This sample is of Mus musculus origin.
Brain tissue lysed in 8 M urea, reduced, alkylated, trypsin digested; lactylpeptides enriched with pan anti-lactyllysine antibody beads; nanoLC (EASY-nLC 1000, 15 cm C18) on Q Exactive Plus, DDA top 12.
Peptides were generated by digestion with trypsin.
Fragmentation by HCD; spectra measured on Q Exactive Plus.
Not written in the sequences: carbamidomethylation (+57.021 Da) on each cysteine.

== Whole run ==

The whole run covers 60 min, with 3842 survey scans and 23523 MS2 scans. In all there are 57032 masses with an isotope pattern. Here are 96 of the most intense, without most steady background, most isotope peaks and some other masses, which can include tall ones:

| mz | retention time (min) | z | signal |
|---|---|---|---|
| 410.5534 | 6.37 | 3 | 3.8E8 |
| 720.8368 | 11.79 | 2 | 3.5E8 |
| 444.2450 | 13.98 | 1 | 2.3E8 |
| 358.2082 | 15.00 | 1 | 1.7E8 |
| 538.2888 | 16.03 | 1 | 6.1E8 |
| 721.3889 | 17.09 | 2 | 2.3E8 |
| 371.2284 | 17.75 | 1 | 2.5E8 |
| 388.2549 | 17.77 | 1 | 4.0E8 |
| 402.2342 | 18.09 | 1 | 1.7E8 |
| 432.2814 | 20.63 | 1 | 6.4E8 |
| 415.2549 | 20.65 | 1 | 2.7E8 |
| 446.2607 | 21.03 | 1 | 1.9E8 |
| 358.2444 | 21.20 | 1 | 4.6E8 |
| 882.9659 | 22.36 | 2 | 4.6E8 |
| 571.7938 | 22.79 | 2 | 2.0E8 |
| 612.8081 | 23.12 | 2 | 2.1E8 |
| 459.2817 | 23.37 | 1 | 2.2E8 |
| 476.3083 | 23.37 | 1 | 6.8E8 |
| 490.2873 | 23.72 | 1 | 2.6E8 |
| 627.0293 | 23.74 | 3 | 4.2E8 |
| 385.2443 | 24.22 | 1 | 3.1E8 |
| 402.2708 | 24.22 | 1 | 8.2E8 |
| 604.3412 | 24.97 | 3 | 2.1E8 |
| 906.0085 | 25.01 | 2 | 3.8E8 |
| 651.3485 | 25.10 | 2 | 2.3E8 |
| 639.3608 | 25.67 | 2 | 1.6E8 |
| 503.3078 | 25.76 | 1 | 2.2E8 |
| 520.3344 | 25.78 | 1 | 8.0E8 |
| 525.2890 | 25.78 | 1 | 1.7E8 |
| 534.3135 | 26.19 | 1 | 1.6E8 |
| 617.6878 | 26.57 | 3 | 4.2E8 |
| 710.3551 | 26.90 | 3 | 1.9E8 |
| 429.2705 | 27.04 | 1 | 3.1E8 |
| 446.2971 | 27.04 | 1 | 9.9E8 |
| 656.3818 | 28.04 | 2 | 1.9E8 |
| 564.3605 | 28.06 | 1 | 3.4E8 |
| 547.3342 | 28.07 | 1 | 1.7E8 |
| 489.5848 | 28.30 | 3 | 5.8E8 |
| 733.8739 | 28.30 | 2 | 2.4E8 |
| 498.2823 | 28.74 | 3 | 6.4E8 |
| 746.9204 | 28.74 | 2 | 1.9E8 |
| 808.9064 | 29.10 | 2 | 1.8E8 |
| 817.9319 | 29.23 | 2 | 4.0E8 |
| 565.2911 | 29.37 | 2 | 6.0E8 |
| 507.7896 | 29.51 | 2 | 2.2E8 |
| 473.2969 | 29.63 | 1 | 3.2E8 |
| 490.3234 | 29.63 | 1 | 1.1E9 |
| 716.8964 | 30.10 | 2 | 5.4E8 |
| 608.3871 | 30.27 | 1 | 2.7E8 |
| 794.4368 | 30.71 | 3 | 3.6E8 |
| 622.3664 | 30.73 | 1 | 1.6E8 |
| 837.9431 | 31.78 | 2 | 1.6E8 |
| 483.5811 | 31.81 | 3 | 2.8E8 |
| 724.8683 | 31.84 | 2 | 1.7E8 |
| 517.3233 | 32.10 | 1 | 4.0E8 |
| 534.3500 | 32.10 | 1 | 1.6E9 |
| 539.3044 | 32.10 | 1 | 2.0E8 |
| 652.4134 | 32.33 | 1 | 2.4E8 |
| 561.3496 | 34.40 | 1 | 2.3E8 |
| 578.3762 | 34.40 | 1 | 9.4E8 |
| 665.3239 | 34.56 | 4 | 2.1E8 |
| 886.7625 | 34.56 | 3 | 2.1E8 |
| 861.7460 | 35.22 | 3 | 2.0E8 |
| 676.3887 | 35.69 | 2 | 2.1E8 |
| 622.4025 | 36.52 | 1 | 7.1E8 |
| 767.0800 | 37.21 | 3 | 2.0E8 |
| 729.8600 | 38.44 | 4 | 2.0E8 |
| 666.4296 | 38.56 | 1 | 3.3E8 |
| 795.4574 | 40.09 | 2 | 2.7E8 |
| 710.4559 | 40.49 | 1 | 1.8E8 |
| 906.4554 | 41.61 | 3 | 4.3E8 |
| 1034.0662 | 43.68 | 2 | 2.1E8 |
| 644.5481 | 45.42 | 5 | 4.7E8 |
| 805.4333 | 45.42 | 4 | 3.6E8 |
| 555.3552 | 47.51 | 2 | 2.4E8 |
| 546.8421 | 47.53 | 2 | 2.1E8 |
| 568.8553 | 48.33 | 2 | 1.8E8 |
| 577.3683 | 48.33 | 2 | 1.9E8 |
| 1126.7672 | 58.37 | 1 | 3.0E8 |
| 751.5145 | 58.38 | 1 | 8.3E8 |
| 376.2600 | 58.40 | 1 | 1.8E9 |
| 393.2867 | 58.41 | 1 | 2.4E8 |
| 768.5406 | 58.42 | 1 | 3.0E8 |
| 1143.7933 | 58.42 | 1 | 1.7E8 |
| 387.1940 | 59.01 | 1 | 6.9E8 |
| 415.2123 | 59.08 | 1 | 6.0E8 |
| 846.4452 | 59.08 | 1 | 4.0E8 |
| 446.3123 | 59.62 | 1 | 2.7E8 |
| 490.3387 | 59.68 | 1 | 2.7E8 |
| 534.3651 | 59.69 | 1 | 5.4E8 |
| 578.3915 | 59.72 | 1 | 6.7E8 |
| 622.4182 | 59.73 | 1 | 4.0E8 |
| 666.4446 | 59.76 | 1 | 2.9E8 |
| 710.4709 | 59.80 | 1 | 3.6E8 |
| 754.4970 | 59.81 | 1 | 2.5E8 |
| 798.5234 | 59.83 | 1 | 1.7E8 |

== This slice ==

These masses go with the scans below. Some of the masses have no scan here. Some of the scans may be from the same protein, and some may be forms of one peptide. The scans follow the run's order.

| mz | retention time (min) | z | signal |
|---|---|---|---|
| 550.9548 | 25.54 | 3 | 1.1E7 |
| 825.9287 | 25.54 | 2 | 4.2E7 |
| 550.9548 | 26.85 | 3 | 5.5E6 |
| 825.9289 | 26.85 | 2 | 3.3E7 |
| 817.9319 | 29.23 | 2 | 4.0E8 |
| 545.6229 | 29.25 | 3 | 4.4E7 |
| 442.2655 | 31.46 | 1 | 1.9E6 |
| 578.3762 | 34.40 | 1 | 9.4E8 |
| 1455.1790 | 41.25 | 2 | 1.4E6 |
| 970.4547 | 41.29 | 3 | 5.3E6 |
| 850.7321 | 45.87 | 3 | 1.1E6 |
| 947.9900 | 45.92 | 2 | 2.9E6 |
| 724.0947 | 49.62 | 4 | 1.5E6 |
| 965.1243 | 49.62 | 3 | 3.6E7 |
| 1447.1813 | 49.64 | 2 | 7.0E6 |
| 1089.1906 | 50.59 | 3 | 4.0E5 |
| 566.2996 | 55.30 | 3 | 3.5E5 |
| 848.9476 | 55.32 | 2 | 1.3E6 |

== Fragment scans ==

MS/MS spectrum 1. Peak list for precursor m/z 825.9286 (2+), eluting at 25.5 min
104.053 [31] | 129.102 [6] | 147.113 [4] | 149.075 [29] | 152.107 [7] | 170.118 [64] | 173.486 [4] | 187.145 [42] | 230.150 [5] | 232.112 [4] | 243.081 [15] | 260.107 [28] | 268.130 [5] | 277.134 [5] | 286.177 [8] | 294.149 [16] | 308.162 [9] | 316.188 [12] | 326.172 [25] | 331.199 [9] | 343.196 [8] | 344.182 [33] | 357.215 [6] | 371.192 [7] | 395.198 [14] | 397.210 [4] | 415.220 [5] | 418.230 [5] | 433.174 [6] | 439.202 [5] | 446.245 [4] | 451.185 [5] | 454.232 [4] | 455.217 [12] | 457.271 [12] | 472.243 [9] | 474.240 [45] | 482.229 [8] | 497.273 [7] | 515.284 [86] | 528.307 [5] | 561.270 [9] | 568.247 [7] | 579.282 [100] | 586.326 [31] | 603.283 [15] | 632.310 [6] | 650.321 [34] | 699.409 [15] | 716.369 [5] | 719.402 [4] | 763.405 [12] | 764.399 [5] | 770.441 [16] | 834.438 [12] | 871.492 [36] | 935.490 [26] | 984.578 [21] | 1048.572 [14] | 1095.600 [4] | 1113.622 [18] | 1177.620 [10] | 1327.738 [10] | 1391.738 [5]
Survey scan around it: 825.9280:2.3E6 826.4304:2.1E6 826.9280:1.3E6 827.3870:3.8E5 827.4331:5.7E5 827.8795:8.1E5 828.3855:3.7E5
Ions assigned:
104.053,immonium M
129.102,y1-H2O
147.113,y1
230.150,y2-CH4SO
232.112,a2
243.081,b2-NH3
260.107,b2
286.177,internal ITA
294.149,y2
316.188,internal K[hydroxyisobutyryl]E-CO
326.172,internal K[hydroxyisobutyryl]E-H2O
331.199,y3-CH4SO
343.196,internal QK[hydroxyisobutyryl]
344.182,internal K[hydroxyisobutyryl]E
357.215,internal TALA
395.198,y3
415.220,internal EITA
418.230,y4-CH4SO
433.174,internal PSTM[Oxidation]
446.245,a3
454.232,internal QK[hydroxyisobutyryl]E-H2O
457.271,internal K[hydroxyisobutyryl]EI
472.243,internal QK[hydroxyisobutyryl]E
474.240,b3
482.229,y4
515.284,y5-CH4SO
561.270,y5-H2O
579.282,y5
603.283,b4
632.310,y6-H2O
650.321,y6
699.409,y7-CH4SO
716.369,b5
763.405,y7
770.441,y8-CH4SO
834.438,y8
871.492,y9-CH4SO
935.490,y9
984.578,y10-CH4SO
1048.572,y10
1113.622,y11-CH4SO
1177.620,y11
1391.738,y12
Peptide: MQK[hydroxyisobutyryl]EITALAPSTM[Oxidation]K, probable, 90%
From: Actin, cytoplasmic 2 (Actg1, P63260) (or a close relative)

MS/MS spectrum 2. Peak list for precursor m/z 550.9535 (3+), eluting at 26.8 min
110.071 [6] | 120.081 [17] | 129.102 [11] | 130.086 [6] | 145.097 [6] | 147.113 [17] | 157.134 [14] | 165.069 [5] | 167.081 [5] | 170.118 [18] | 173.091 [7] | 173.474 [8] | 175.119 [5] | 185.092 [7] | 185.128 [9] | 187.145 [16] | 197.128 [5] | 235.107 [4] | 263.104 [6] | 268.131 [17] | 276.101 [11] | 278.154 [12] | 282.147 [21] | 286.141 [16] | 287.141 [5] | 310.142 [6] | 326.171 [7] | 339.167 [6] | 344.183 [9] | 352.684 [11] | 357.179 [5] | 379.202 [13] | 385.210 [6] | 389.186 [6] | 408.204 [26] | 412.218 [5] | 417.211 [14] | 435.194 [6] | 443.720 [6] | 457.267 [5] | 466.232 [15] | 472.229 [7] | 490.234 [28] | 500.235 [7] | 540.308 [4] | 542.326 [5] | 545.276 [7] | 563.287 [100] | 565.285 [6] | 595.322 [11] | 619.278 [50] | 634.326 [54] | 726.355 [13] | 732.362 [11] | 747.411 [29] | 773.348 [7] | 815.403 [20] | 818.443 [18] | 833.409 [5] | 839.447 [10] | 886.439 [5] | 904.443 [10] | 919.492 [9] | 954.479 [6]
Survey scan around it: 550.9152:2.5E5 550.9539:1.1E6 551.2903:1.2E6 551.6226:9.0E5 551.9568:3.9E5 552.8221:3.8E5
Ions assigned:
129.102,y1-H2O
130.086,y1-NH3
145.097,internal TA-CO
147.113,y1
157.134,internal AL-CO
167.081,internal PS-H2O
173.091,internal TA
185.092,internal PS
185.128,internal AL
268.131,internal PST-H2O
276.101,b2
278.154,y2
282.147,y5++
286.141,internal PST
310.142,b4++
326.171,internal K[hydroxyisobutyryl]E-H2O
344.183,internal K[hydroxyisobutyryl]E
357.179,internal APST
379.202,y3
408.204,b6-H2O++
417.211,b6++
443.720,b7-H2O++
457.267,internal K[hydroxyisobutyryl]EI
466.232,y4
490.234,b3
545.276,prec-NH3+++
563.287,y5
619.278,b4
634.326,y6
732.362,b5
747.411,y7
815.403,b6-H2O
818.443,y8
833.409,b6
886.439,b7-H2O
904.443,b7
919.492,y9
Peptide: M[Oxidation]QK[hydroxyisobutyryl]EITALAPSTMK, probable, 90%
From: Actin, cytoplasmic 2 (Actg1, P63260) (or a close relative)

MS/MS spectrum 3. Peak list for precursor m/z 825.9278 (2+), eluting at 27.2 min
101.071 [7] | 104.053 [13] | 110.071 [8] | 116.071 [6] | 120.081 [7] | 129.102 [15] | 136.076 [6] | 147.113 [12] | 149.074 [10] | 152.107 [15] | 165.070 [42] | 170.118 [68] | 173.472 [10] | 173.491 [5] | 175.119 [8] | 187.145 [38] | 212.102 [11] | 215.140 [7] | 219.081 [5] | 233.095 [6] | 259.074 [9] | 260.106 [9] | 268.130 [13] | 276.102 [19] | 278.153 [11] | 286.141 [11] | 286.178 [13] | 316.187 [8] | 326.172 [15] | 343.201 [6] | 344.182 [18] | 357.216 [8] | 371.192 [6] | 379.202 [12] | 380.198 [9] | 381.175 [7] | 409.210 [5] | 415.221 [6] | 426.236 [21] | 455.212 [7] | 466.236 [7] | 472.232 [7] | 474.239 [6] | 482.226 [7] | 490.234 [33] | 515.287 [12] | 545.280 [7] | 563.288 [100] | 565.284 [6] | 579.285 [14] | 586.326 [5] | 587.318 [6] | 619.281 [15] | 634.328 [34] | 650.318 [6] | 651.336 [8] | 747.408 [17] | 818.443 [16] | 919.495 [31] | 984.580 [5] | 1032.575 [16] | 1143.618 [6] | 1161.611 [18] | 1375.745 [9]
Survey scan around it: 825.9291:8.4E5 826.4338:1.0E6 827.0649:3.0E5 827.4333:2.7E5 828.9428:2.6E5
The same neutral mass as scan 2, in a different charge state and at about the same time. Shared peaks include that scan's y2, y3, y4, y5, y6, y7, y8 and y9.
Ions assigned:
101.071,immonium Q
104.053,immonium M
129.102,y1-H2O
147.113,y1
187.145,internal IT-CO
212.102,b2-CH4SO
215.140,internal IT
233.095,internal TM
259.074,b2-NH3
268.130,internal PST-H2O
276.102,b2
278.153,y2
286.141,internal PST
286.178,internal ITA
316.187,internal K[hydroxyisobutyryl]E-CO
326.172,internal K[hydroxyisobutyryl]E-H2O
343.201,internal QK[hydroxyisobutyryl]
344.182,internal K[hydroxyisobutyryl]E
357.216,internal TALA
379.202,y3
415.221,internal EITA
426.236,b3-CH4SO
466.236,y4
490.234,b3
545.280,y5-H2O
563.288,y5
619.281,b4
634.328,y6
747.408,y7
818.443,y8
919.495,y9
1032.575,y10
1143.618,y11-H2O
1161.611,y11
1375.745,y12
Peptide: M[Oxidation]QK[hydroxyisobutyryl]EITALAPSTMK, probable, 90%
From: Actin, cytoplasmic 2 (Actg1, P63260) (or a close relative)

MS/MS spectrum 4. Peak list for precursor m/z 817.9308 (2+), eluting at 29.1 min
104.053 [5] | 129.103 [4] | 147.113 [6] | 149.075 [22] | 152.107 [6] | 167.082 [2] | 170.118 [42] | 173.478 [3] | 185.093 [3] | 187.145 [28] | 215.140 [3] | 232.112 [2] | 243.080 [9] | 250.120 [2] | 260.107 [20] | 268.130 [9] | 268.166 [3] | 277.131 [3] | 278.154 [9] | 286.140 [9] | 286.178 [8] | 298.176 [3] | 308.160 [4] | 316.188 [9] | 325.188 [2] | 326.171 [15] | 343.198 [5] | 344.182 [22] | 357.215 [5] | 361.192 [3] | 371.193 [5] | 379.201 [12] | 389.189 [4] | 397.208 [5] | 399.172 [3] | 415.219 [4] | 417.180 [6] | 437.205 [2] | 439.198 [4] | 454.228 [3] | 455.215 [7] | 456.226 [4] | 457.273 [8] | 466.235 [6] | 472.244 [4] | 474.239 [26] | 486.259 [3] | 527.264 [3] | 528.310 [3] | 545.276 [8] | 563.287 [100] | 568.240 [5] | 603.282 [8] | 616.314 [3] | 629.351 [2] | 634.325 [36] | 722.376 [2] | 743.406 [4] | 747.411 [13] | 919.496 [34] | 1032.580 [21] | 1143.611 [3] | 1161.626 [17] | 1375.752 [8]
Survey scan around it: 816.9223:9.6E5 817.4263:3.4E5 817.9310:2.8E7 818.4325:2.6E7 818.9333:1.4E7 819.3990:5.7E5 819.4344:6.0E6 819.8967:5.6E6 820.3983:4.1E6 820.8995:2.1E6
Compared with scan 2, the neutral mass is about 15.99 Da lighter. Shared peaks include scan 2's y1, y2, y3, y4, y5, y6, y7 and y9. Shifted by that mass: that scan's b2 to 260.107, b3 to 474.239, b4 to 603.282.
Ions assigned:
104.053,immonium M
129.103,y1-H2O
147.113,y1
167.082,internal PS-H2O
185.093,internal PS
187.145,internal IT-CO
215.140,internal IT
232.112,a2
243.080,b2-NH3
260.107,b2
268.130,internal PST-H2O
268.166,internal ITA-H2O
278.154,y2
286.140,internal PST
286.178,internal ITA
316.188,internal K[hydroxyisobutyryl]E-CO
326.171,internal K[hydroxyisobutyryl]E-H2O
343.198,internal QK[hydroxyisobutyryl]
344.182,internal K[hydroxyisobutyryl]E
357.215,internal TALA
361.192,y3-H2O
379.201,y3
415.219,internal EITA
417.180,internal PSTM
454.228,internal QK[hydroxyisobutyryl]E-H2O
456.226,b3-H2O
466.235,y4
472.244,internal QK[hydroxyisobutyryl]E
474.239,b3
545.276,y5-H2O
563.287,y5
603.282,b4
616.314,y6-H2O
634.325,y6
743.406,y13-H2O++
747.411,y7
919.496,y9
1032.580,y10
1143.611,y11-H2O
1161.626,y11
1375.752,y12
Peptide: MQK[hydroxyisobutyryl]EITALAPSTMK, probable, 90%
From: Actin, cytoplasmic 2 (Actg1, P63260) (or a close relative)

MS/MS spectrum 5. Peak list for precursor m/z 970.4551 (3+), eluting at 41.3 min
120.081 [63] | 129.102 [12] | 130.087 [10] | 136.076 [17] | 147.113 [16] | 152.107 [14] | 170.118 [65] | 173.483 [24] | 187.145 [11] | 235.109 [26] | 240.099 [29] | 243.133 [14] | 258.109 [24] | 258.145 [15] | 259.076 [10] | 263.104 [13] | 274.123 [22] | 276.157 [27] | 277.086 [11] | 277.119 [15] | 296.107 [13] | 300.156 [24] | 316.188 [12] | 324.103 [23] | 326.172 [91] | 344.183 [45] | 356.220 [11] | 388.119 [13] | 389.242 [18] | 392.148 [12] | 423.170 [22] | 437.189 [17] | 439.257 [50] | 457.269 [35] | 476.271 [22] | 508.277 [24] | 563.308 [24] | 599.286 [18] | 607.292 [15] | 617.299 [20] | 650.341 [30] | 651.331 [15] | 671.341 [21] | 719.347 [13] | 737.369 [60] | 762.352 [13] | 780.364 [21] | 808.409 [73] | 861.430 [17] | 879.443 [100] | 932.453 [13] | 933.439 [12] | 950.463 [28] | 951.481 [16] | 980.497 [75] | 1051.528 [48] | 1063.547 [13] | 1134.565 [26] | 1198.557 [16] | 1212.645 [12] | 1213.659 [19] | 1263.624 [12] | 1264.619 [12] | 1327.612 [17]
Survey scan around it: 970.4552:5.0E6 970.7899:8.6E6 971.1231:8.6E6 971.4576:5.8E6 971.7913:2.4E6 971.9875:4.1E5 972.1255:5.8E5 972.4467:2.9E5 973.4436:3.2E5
Ions assigned:
120.081,immonium F
129.102,y1-H2O
130.087,y1-NH3
136.076,immonium Y
147.113,y1
235.109,internal DF-CO
240.099,internal EQ-H2O
243.133,internal LE
258.109,internal EQ
258.145,y2-H2O
259.076,internal EM[Oxidation]-H2O
263.104,internal DF
274.123,internal LC
276.157,y2
277.086,internal EM[Oxidation]
277.119,internal FE
296.107,internal CY-CO
300.156,internal ALD
316.188,a2
324.103,internal CY
326.172,b2-H2O
344.183,b2
389.242,y3
392.148,internal DFE
423.170,internal CYV
437.189,internal LCY
439.257,b3-H2O
457.269,b3
476.271,y4
563.308,y5
599.286,b4-H2O
617.299,b4
650.341,y6
737.369,y7
762.352,b5-H2O
780.364,b5
808.409,y8
861.430,b6-H2O
879.443,b6
932.453,b7-H2O
933.439,b7-NH3
950.463,b7
980.497,y10
1051.528,y11
1063.547,b8
1134.565,y12-CH4SO
1198.557,y12
1327.612,y13
Peptide: EK[hydroxyisobutyryl]LCYVALDFEQEM[Oxidation]ATAASSSSLEK, probable, 90%
From: Actin, cytoplasmic 2 (Actg1, P63260) (or a close relative)

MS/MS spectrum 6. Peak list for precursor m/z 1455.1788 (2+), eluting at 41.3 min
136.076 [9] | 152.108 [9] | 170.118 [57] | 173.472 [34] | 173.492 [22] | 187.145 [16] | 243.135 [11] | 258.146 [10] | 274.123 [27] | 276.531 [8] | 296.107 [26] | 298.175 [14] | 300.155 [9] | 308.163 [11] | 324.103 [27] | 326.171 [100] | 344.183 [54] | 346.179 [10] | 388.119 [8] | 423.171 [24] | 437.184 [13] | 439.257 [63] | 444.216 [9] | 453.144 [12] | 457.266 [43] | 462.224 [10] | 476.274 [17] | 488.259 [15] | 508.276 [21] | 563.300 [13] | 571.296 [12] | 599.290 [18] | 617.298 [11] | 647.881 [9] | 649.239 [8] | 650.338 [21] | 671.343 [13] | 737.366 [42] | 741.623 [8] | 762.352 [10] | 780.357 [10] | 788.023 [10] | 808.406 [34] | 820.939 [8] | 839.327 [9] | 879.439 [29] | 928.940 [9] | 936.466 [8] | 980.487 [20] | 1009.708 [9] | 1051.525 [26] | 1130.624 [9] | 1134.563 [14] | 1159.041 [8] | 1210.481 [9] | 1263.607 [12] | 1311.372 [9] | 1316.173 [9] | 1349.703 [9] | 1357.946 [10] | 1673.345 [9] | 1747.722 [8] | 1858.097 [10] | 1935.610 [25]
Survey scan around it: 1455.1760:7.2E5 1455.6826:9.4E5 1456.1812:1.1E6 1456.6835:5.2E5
The same neutral mass as scan 5, in a different charge state and at about the same time. The peaks in common include scan 5's b6, y4, y5, y6, y7, y8, y10 and y11.
Ions assigned:
136.076,immonium Y
243.135,internal LE
258.146,y2-H2O
274.123,internal LC
296.107,internal CY-CO
300.155,internal ALD
324.103,internal CY
326.171,b2-H2O
344.183,b2
423.171,internal CYV
437.184,internal LCY
439.257,b3-H2O
457.266,b3
476.274,y4
563.300,y5
599.290,b4-H2O
617.298,b4
650.338,y6
737.366,y7
762.352,b5-H2O
780.357,b5
808.406,y8
879.439,b6
980.487,y10
1051.525,y11
1134.563,y12-CH4SO
1263.607,y13-CH4SO
Peptide: EK[hydroxyisobutyryl]LCYVALDFEQEM[Oxidation]ATAASSSSLEK, probable, 90%
From: Actin, cytoplasmic 2 (Actg1, P63260) (or a close relative)

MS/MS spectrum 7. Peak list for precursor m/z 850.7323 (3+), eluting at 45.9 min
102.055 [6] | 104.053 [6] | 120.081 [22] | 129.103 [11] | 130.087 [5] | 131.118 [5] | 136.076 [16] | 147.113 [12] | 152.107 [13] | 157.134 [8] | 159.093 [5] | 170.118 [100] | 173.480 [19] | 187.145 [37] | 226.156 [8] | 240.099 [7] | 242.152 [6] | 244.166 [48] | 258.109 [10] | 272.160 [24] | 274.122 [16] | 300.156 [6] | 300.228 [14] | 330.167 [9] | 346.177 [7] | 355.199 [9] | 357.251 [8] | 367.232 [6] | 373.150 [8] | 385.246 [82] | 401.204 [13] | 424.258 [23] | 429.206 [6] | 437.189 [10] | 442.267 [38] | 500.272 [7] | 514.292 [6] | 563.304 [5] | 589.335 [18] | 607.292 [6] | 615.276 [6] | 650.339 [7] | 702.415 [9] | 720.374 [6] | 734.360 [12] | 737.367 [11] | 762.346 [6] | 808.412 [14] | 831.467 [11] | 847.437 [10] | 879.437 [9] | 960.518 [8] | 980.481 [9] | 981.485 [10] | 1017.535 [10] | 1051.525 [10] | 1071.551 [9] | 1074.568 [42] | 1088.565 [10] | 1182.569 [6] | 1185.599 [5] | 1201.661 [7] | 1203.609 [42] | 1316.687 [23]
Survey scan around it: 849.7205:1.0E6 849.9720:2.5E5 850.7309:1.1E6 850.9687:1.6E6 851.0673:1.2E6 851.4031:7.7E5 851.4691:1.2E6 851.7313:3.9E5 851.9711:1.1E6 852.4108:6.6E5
Compared with scan 6, the neutral mass is about 359.17 Da lighter. Recurring here: that scan's y5, y6, y7, y8, y10 and y11.
Ions assigned:
102.055,immonium E
104.053,immonium M
120.081,immonium F
129.103,y1-H2O
130.087,y1-NH3
136.076,immonium Y
147.113,y1
274.122,b2
437.189,b3
563.304,y5
607.292,b5
650.339,y6
720.374,b6
737.367,y7
808.412,y8
879.437,y9
980.481,y10
981.485,y10 isotope
1051.525,y11
1182.569,y12
Peptide: LCYVALDFEQEMATAASSSSLEK, confident, 99%
From: Actin, cytoplasmic 2 (Actg1, P63260) (or a close relative)

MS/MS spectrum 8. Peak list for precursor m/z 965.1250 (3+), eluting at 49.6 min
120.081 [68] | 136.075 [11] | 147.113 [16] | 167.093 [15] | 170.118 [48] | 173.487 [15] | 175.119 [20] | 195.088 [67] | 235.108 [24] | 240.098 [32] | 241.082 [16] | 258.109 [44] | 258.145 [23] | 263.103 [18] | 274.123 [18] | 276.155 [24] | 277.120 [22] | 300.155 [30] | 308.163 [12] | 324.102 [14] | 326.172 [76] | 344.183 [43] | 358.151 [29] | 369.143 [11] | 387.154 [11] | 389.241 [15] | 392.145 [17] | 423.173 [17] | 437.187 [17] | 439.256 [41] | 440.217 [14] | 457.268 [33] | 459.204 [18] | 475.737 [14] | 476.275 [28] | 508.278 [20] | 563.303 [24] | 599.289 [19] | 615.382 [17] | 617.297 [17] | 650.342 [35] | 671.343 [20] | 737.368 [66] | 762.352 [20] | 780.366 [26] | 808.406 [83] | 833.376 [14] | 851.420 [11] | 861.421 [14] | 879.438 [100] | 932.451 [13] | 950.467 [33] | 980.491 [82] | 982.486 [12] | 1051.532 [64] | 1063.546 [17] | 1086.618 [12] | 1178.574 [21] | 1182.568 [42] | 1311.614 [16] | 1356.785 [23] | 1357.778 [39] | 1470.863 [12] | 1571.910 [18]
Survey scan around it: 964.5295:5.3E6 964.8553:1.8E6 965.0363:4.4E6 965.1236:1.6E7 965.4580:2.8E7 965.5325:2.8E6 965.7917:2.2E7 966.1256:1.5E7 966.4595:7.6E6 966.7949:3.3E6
Against scan 6, the neutral mass is about 15.99 Da lighter. Shared peaks include scan 6's b6, y4, y5, y6, y7, y8, y10 and y11.
Ions assigned:
120.081,immonium F
136.075,immonium Y
147.113,y1
235.108,internal DF-CO
240.098,internal EQ-H2O
258.109,internal EQ
258.145,y2-H2O
263.103,internal DF
274.123,internal LC
276.155,y2
277.120,internal FE
300.155,internal ALD
324.102,internal CY
326.172,b2-H2O
344.183,b2
369.143,internal EQE-H2O
387.154,internal EQE
389.241,y3
392.145,internal DFE
423.173,internal CYV
437.187,internal LCY
439.256,b3-H2O
440.217,b6++
457.268,b3
475.737,b7++
476.275,y4
563.303,y5
599.289,b4-H2O
617.297,b4
650.342,y6
737.368,y7
762.352,b5-H2O
780.366,b5
808.406,y8
861.421,b6-H2O
879.438,b6
932.451,b7-H2O
950.467,b7
980.491,y10
1051.532,y11
1063.546,b8
1178.574,b9
1182.568,y12
1311.614,y13
Peptide: EK[hydroxyisobutyryl]LCYVALDFEQEMATAASSSSLEK, probable, 90%
From: Actin, cytoplasmic 2 (Actg1, P63260) (or a close relative)

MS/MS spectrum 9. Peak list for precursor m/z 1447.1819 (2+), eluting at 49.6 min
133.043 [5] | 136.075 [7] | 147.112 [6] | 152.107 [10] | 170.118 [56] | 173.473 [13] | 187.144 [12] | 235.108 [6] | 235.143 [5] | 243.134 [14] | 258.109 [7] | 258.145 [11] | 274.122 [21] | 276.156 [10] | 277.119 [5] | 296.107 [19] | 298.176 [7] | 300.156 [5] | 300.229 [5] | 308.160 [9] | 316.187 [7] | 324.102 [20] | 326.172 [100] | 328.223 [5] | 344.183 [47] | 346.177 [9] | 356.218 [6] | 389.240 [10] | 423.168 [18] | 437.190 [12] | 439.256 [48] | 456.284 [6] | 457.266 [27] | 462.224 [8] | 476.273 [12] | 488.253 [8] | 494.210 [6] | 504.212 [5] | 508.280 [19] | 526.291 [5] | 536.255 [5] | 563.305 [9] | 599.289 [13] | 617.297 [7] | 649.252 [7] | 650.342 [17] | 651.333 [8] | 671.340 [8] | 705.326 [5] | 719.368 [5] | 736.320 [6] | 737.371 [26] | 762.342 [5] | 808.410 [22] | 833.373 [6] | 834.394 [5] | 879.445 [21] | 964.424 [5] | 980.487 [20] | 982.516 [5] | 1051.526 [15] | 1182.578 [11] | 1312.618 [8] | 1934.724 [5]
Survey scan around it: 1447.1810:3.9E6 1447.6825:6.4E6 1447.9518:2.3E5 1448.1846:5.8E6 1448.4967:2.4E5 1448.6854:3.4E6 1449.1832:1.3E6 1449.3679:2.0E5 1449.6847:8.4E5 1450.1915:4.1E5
Same neutral mass as scan 8, at another charge and at about the same time. The peaks in common include scan 8's y4, y5, y6, y7, y8, y10, y11 and y12.
Ions assigned:
133.043,immonium C(cam)
136.075,immonium Y
147.112,y1
243.134,internal LE
258.109,internal EQ
258.145,y2-H2O
274.122,internal LC
276.156,y2
277.119,internal FE
296.107,internal CY-CO
300.156,internal ALD
300.229,internal K[hydroxyisobutyryl]L-CO
316.187,a2
324.102,internal CY
326.172,b2-H2O
328.223,internal K[hydroxyisobutyryl]L
344.183,b2
389.240,y3
423.168,internal CYV
437.190,internal LCY
439.256,b3-H2O
457.266,b3
476.273,y4
488.253,internal K[hydroxyisobutyryl]LC
494.210,internal CYVA
536.255,internal LCYV
563.305,y5
599.289,b4-H2O
617.297,b4
650.342,y6
719.368,y7-H2O
737.371,y7
762.342,b5-H2O
808.410,y8
879.445,b6
980.487,y10
1051.526,y11
1182.578,y12
Peptide: EK[hydroxyisobutyryl]LCYVALDFEQEMATAASSSSLEK, probable, 90%
From: Actin, cytoplasmic 2 (Actg1, P63260) (or a close relative)

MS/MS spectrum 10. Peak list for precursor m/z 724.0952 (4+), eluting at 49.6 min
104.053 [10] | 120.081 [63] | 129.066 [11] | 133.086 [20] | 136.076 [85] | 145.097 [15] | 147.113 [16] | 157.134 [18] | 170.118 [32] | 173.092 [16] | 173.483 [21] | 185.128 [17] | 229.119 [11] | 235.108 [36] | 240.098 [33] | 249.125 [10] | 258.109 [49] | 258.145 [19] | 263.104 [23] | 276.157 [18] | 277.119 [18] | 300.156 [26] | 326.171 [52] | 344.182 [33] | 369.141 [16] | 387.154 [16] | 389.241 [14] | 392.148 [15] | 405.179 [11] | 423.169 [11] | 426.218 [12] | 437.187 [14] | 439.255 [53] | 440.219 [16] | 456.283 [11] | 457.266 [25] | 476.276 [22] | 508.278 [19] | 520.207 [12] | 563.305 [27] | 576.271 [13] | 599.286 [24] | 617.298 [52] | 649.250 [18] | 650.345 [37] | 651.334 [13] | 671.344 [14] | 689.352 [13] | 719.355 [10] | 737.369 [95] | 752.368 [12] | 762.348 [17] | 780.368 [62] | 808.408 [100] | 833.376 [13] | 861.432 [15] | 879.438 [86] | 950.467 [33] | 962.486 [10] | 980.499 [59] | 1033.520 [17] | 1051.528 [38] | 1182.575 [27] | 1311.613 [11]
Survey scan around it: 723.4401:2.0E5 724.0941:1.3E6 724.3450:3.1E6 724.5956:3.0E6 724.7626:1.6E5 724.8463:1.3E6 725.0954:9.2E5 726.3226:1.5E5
The same neutral mass as scan 8, in a different charge state and at about the same time. The peaks in common include scan 8's y4, y5, y7, y8, y10, y11, y12 and y13.
Ions assigned:
104.053,immonium M
120.081,immonium F
136.076,immonium Y
145.097,internal AT-CO
147.113,y1
157.134,internal AL-CO
173.092,internal AT
185.128,internal AL
229.119,internal LD
235.108,internal DF-CO
240.098,internal EQ-H2O
249.125,internal FE-CO
258.109,internal EQ
258.145,y2-H2O
263.104,internal DF
276.157,y2
277.119,internal FE
300.156,internal ALD
326.171,b2-H2O
344.182,b2
369.141,internal EQE-H2O
387.154,internal EQE
389.241,y3
392.148,internal DFE
405.179,internal FEQ
423.169,internal CYV
437.187,internal LCY
439.255,b3-H2O
440.219,b6++
457.266,b3
476.276,y4
520.207,internal DFEQ
563.305,y5
599.286,b4-H2O
617.298,b4
719.355,y7-H2O
737.369,y7
752.368,a5
762.348,b5-H2O
780.368,b5
808.408,y8
879.438,b6
950.467,b7
962.486,y10-H2O
980.499,y10
1033.520,y11-H2O
1051.528,y11
1182.575,y12
1311.613,y13
Peptide: EK[hydroxyisobutyryl]LCYVALDFEQEMATAASSSSLEK, probable, 90%
From: Actin, cytoplasmic 2 (Actg1, P63260) (or a close relative)

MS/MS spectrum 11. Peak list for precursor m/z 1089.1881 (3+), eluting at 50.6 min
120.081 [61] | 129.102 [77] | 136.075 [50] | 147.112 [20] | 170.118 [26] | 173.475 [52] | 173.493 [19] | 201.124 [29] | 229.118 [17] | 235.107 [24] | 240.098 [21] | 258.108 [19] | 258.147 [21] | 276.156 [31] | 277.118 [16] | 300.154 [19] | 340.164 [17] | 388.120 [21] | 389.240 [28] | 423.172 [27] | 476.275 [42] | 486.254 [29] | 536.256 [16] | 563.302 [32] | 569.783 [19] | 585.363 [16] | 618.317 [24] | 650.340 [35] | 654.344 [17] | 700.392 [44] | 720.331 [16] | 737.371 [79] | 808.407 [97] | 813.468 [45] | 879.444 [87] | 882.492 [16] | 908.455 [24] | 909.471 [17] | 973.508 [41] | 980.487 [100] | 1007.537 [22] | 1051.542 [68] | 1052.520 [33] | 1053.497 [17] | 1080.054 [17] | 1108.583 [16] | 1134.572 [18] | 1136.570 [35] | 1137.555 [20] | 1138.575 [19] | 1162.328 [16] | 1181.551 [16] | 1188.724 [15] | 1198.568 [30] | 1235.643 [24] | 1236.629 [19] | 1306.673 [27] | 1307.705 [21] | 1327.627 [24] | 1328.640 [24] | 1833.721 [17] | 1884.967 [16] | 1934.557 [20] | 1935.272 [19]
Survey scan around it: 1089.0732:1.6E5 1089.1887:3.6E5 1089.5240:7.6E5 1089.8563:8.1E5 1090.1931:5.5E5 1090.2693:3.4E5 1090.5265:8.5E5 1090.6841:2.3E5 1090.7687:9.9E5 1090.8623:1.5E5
Against scan 5, this peptide measures about 356.20 Da heavier. Recurring here: that scan's y5, y6, y7, y8, y10, y11, y12 and y13. Moved by the same mass: that scan's b2 to 700.392 (b5 here), b3 to 813.468 (b6 here), b4 to 973.508 (b7 here), b5 to 1136.570 (b8 here), b6 to 1235.643 (b9 here).
Ions assigned:
120.081,immonium F
129.102,y1-H2O
136.075,immonium Y
147.112,y1
201.124,a2
229.118,b2
240.098,internal EQ-H2O
258.108,internal EQ
258.147,y2-H2O
276.156,y2
277.118,internal FE
300.154,internal ALD
389.240,y3
423.172,internal CYV
476.275,y4
486.254,b4
536.256,internal LCYV
563.302,y5
585.363,internal IKEK[hydroxyisobutyryl]
618.317,b9++
650.340,y6
700.392,b5
720.331,y7-NH3
737.371,y7
808.407,y8
813.468,b6
879.444,y9
973.508,b7
980.487,y10
1051.542,y11
1134.572,y12-CH4SO
1136.570,b8
1181.551,y12-NH3
1198.568,y12
1235.643,b9
1306.673,b10
1327.627,y13
1328.640,y13 isotope
Peptide: DIKEK[hydroxyisobutyryl]LCYVALDFEQEM[Oxidation]ATAASSSSLEK, probable, 85% / DIK[hydroxyisobutyryl]EKLCYVALDFEQEM[Oxidation]ATAASSSSLEK, unlikely, 5%
The fragments leave the site open.
From: Actin, cytoplasmic 2 (Actg1, P63260) (or a close relative)

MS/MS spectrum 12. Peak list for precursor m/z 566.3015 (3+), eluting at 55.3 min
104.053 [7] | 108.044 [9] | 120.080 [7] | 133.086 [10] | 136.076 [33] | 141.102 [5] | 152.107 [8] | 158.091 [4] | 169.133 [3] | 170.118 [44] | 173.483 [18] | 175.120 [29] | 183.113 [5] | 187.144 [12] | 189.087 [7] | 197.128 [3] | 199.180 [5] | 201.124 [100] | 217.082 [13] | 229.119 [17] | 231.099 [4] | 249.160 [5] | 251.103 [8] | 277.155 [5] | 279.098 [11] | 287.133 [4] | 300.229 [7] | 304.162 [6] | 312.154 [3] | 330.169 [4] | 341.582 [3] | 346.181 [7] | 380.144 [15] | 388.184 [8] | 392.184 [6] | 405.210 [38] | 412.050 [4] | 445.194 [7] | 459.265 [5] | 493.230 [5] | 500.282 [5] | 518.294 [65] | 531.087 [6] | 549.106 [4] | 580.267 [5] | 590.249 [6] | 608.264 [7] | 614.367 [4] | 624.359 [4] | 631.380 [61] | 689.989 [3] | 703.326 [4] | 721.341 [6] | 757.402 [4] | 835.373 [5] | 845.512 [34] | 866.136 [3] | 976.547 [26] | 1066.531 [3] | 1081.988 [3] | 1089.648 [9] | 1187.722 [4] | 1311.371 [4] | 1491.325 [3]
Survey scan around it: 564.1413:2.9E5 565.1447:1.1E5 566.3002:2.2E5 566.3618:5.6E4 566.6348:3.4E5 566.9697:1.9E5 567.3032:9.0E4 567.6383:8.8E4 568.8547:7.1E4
Ions assigned:
104.053,immonium M
136.076,immonium Y
158.091,y1-NH3
175.120,y1
189.087,internal TD-CO
201.124,a2
217.082,internal TD
229.119,b2
231.099,internal TE
249.160,internal YL-CO
251.103,internal DY-CO
277.155,internal YL
279.098,internal DY
287.133,y2-NH3
304.162,y2
312.154,b3-H2O
330.169,b3
346.181,internal MK[hydroxyisobutyryl]
380.144,internal TDY
388.184,y3-NH3
392.184,internal DYL
405.210,y3
445.194,b4
459.265,internal LMK[hydroxyisobutyryl]
493.230,internal LTDY
500.282,y4-H2O
518.294,y4
580.267,a5
590.249,b5-H2O
608.264,b5
631.380,y5
703.326,b6-H2O
721.341,b6
845.512,y6
976.547,y7
1089.648,y8
Peptide: DLTDYLMK[hydroxyisobutyryl]ILTER, probable, 90%
From: Actin, cytoplasmic 2 (Actg1, P63260) (or a close relative)

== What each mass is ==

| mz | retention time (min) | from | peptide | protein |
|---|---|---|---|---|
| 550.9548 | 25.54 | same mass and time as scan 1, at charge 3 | MQK[hydroxyisobutyryl]EITALAPSTM[Oxidation]K | Actg1 (or a close relative) |
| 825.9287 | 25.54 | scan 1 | MQK[hydroxyisobutyryl]EITALAPSTM[Oxidation]K | Actg1 (or a close relative) |
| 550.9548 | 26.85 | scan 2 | M[Oxidation]QK[hydroxyisobutyryl]EITALAPSTMK | Actg1 (or a close relative) |
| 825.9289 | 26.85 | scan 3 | M[Oxidation]QK[hydroxyisobutyryl]EITALAPSTMK | Actg1 (or a close relative) |
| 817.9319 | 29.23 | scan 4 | MQK[hydroxyisobutyryl]EITALAPSTMK | Actg1 (or a close relative) |
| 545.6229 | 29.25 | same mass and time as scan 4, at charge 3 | MQK[hydroxyisobutyryl]EITALAPSTMK | Actg1 (or a close relative) |
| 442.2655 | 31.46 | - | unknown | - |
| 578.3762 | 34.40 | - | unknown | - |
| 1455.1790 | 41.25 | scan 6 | EK[hydroxyisobutyryl]LCYVALDFEQEM[Oxidation]ATAASSSSLEK | Actg1 (or a close relative) |
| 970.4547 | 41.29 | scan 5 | EK[hydroxyisobutyryl]LCYVALDFEQEM[Oxidation]ATAASSSSLEK | Actg1 (or a close relative) |
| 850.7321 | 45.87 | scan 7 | LCYVALDFEQEMATAASSSSLEK | Actg1 (or a close relative) |
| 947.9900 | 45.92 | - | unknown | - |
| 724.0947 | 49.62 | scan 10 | EK[hydroxyisobutyryl]LCYVALDFEQEMATAASSSSLEK | Actg1 (or a close relative) |
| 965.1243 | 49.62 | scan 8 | EK[hydroxyisobutyryl]LCYVALDFEQEMATAASSSSLEK | Actg1 (or a close relative) |
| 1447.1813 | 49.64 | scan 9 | EK[hydroxyisobutyryl]LCYVALDFEQEMATAASSSSLEK | Actg1 (or a close relative) |
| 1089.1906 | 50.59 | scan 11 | DIKEK[hydroxyisobutyryl]LCYVALDFEQEM[Oxidation]ATAASSSSLEK (site uncertain) | Actg1 (or a close relative) |
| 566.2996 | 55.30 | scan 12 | DLTDYLMK[hydroxyisobutyryl]ILTER | Actg1 (or a close relative) |
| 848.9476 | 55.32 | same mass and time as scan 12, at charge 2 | DLTDYLMK[hydroxyisobutyryl]ILTER | Actg1 (or a close relative) |

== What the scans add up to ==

- Scans 1, 2, 3, 4, 5, 6, 7, 8, 9, 10, 11 and 12: 5 peptides of Actin, cytoplasmic 2 (Actg1, P63260). These scans cover residues 184-196, 211-238 and 313-326 of its 375 residues. Each could also come from a close relative.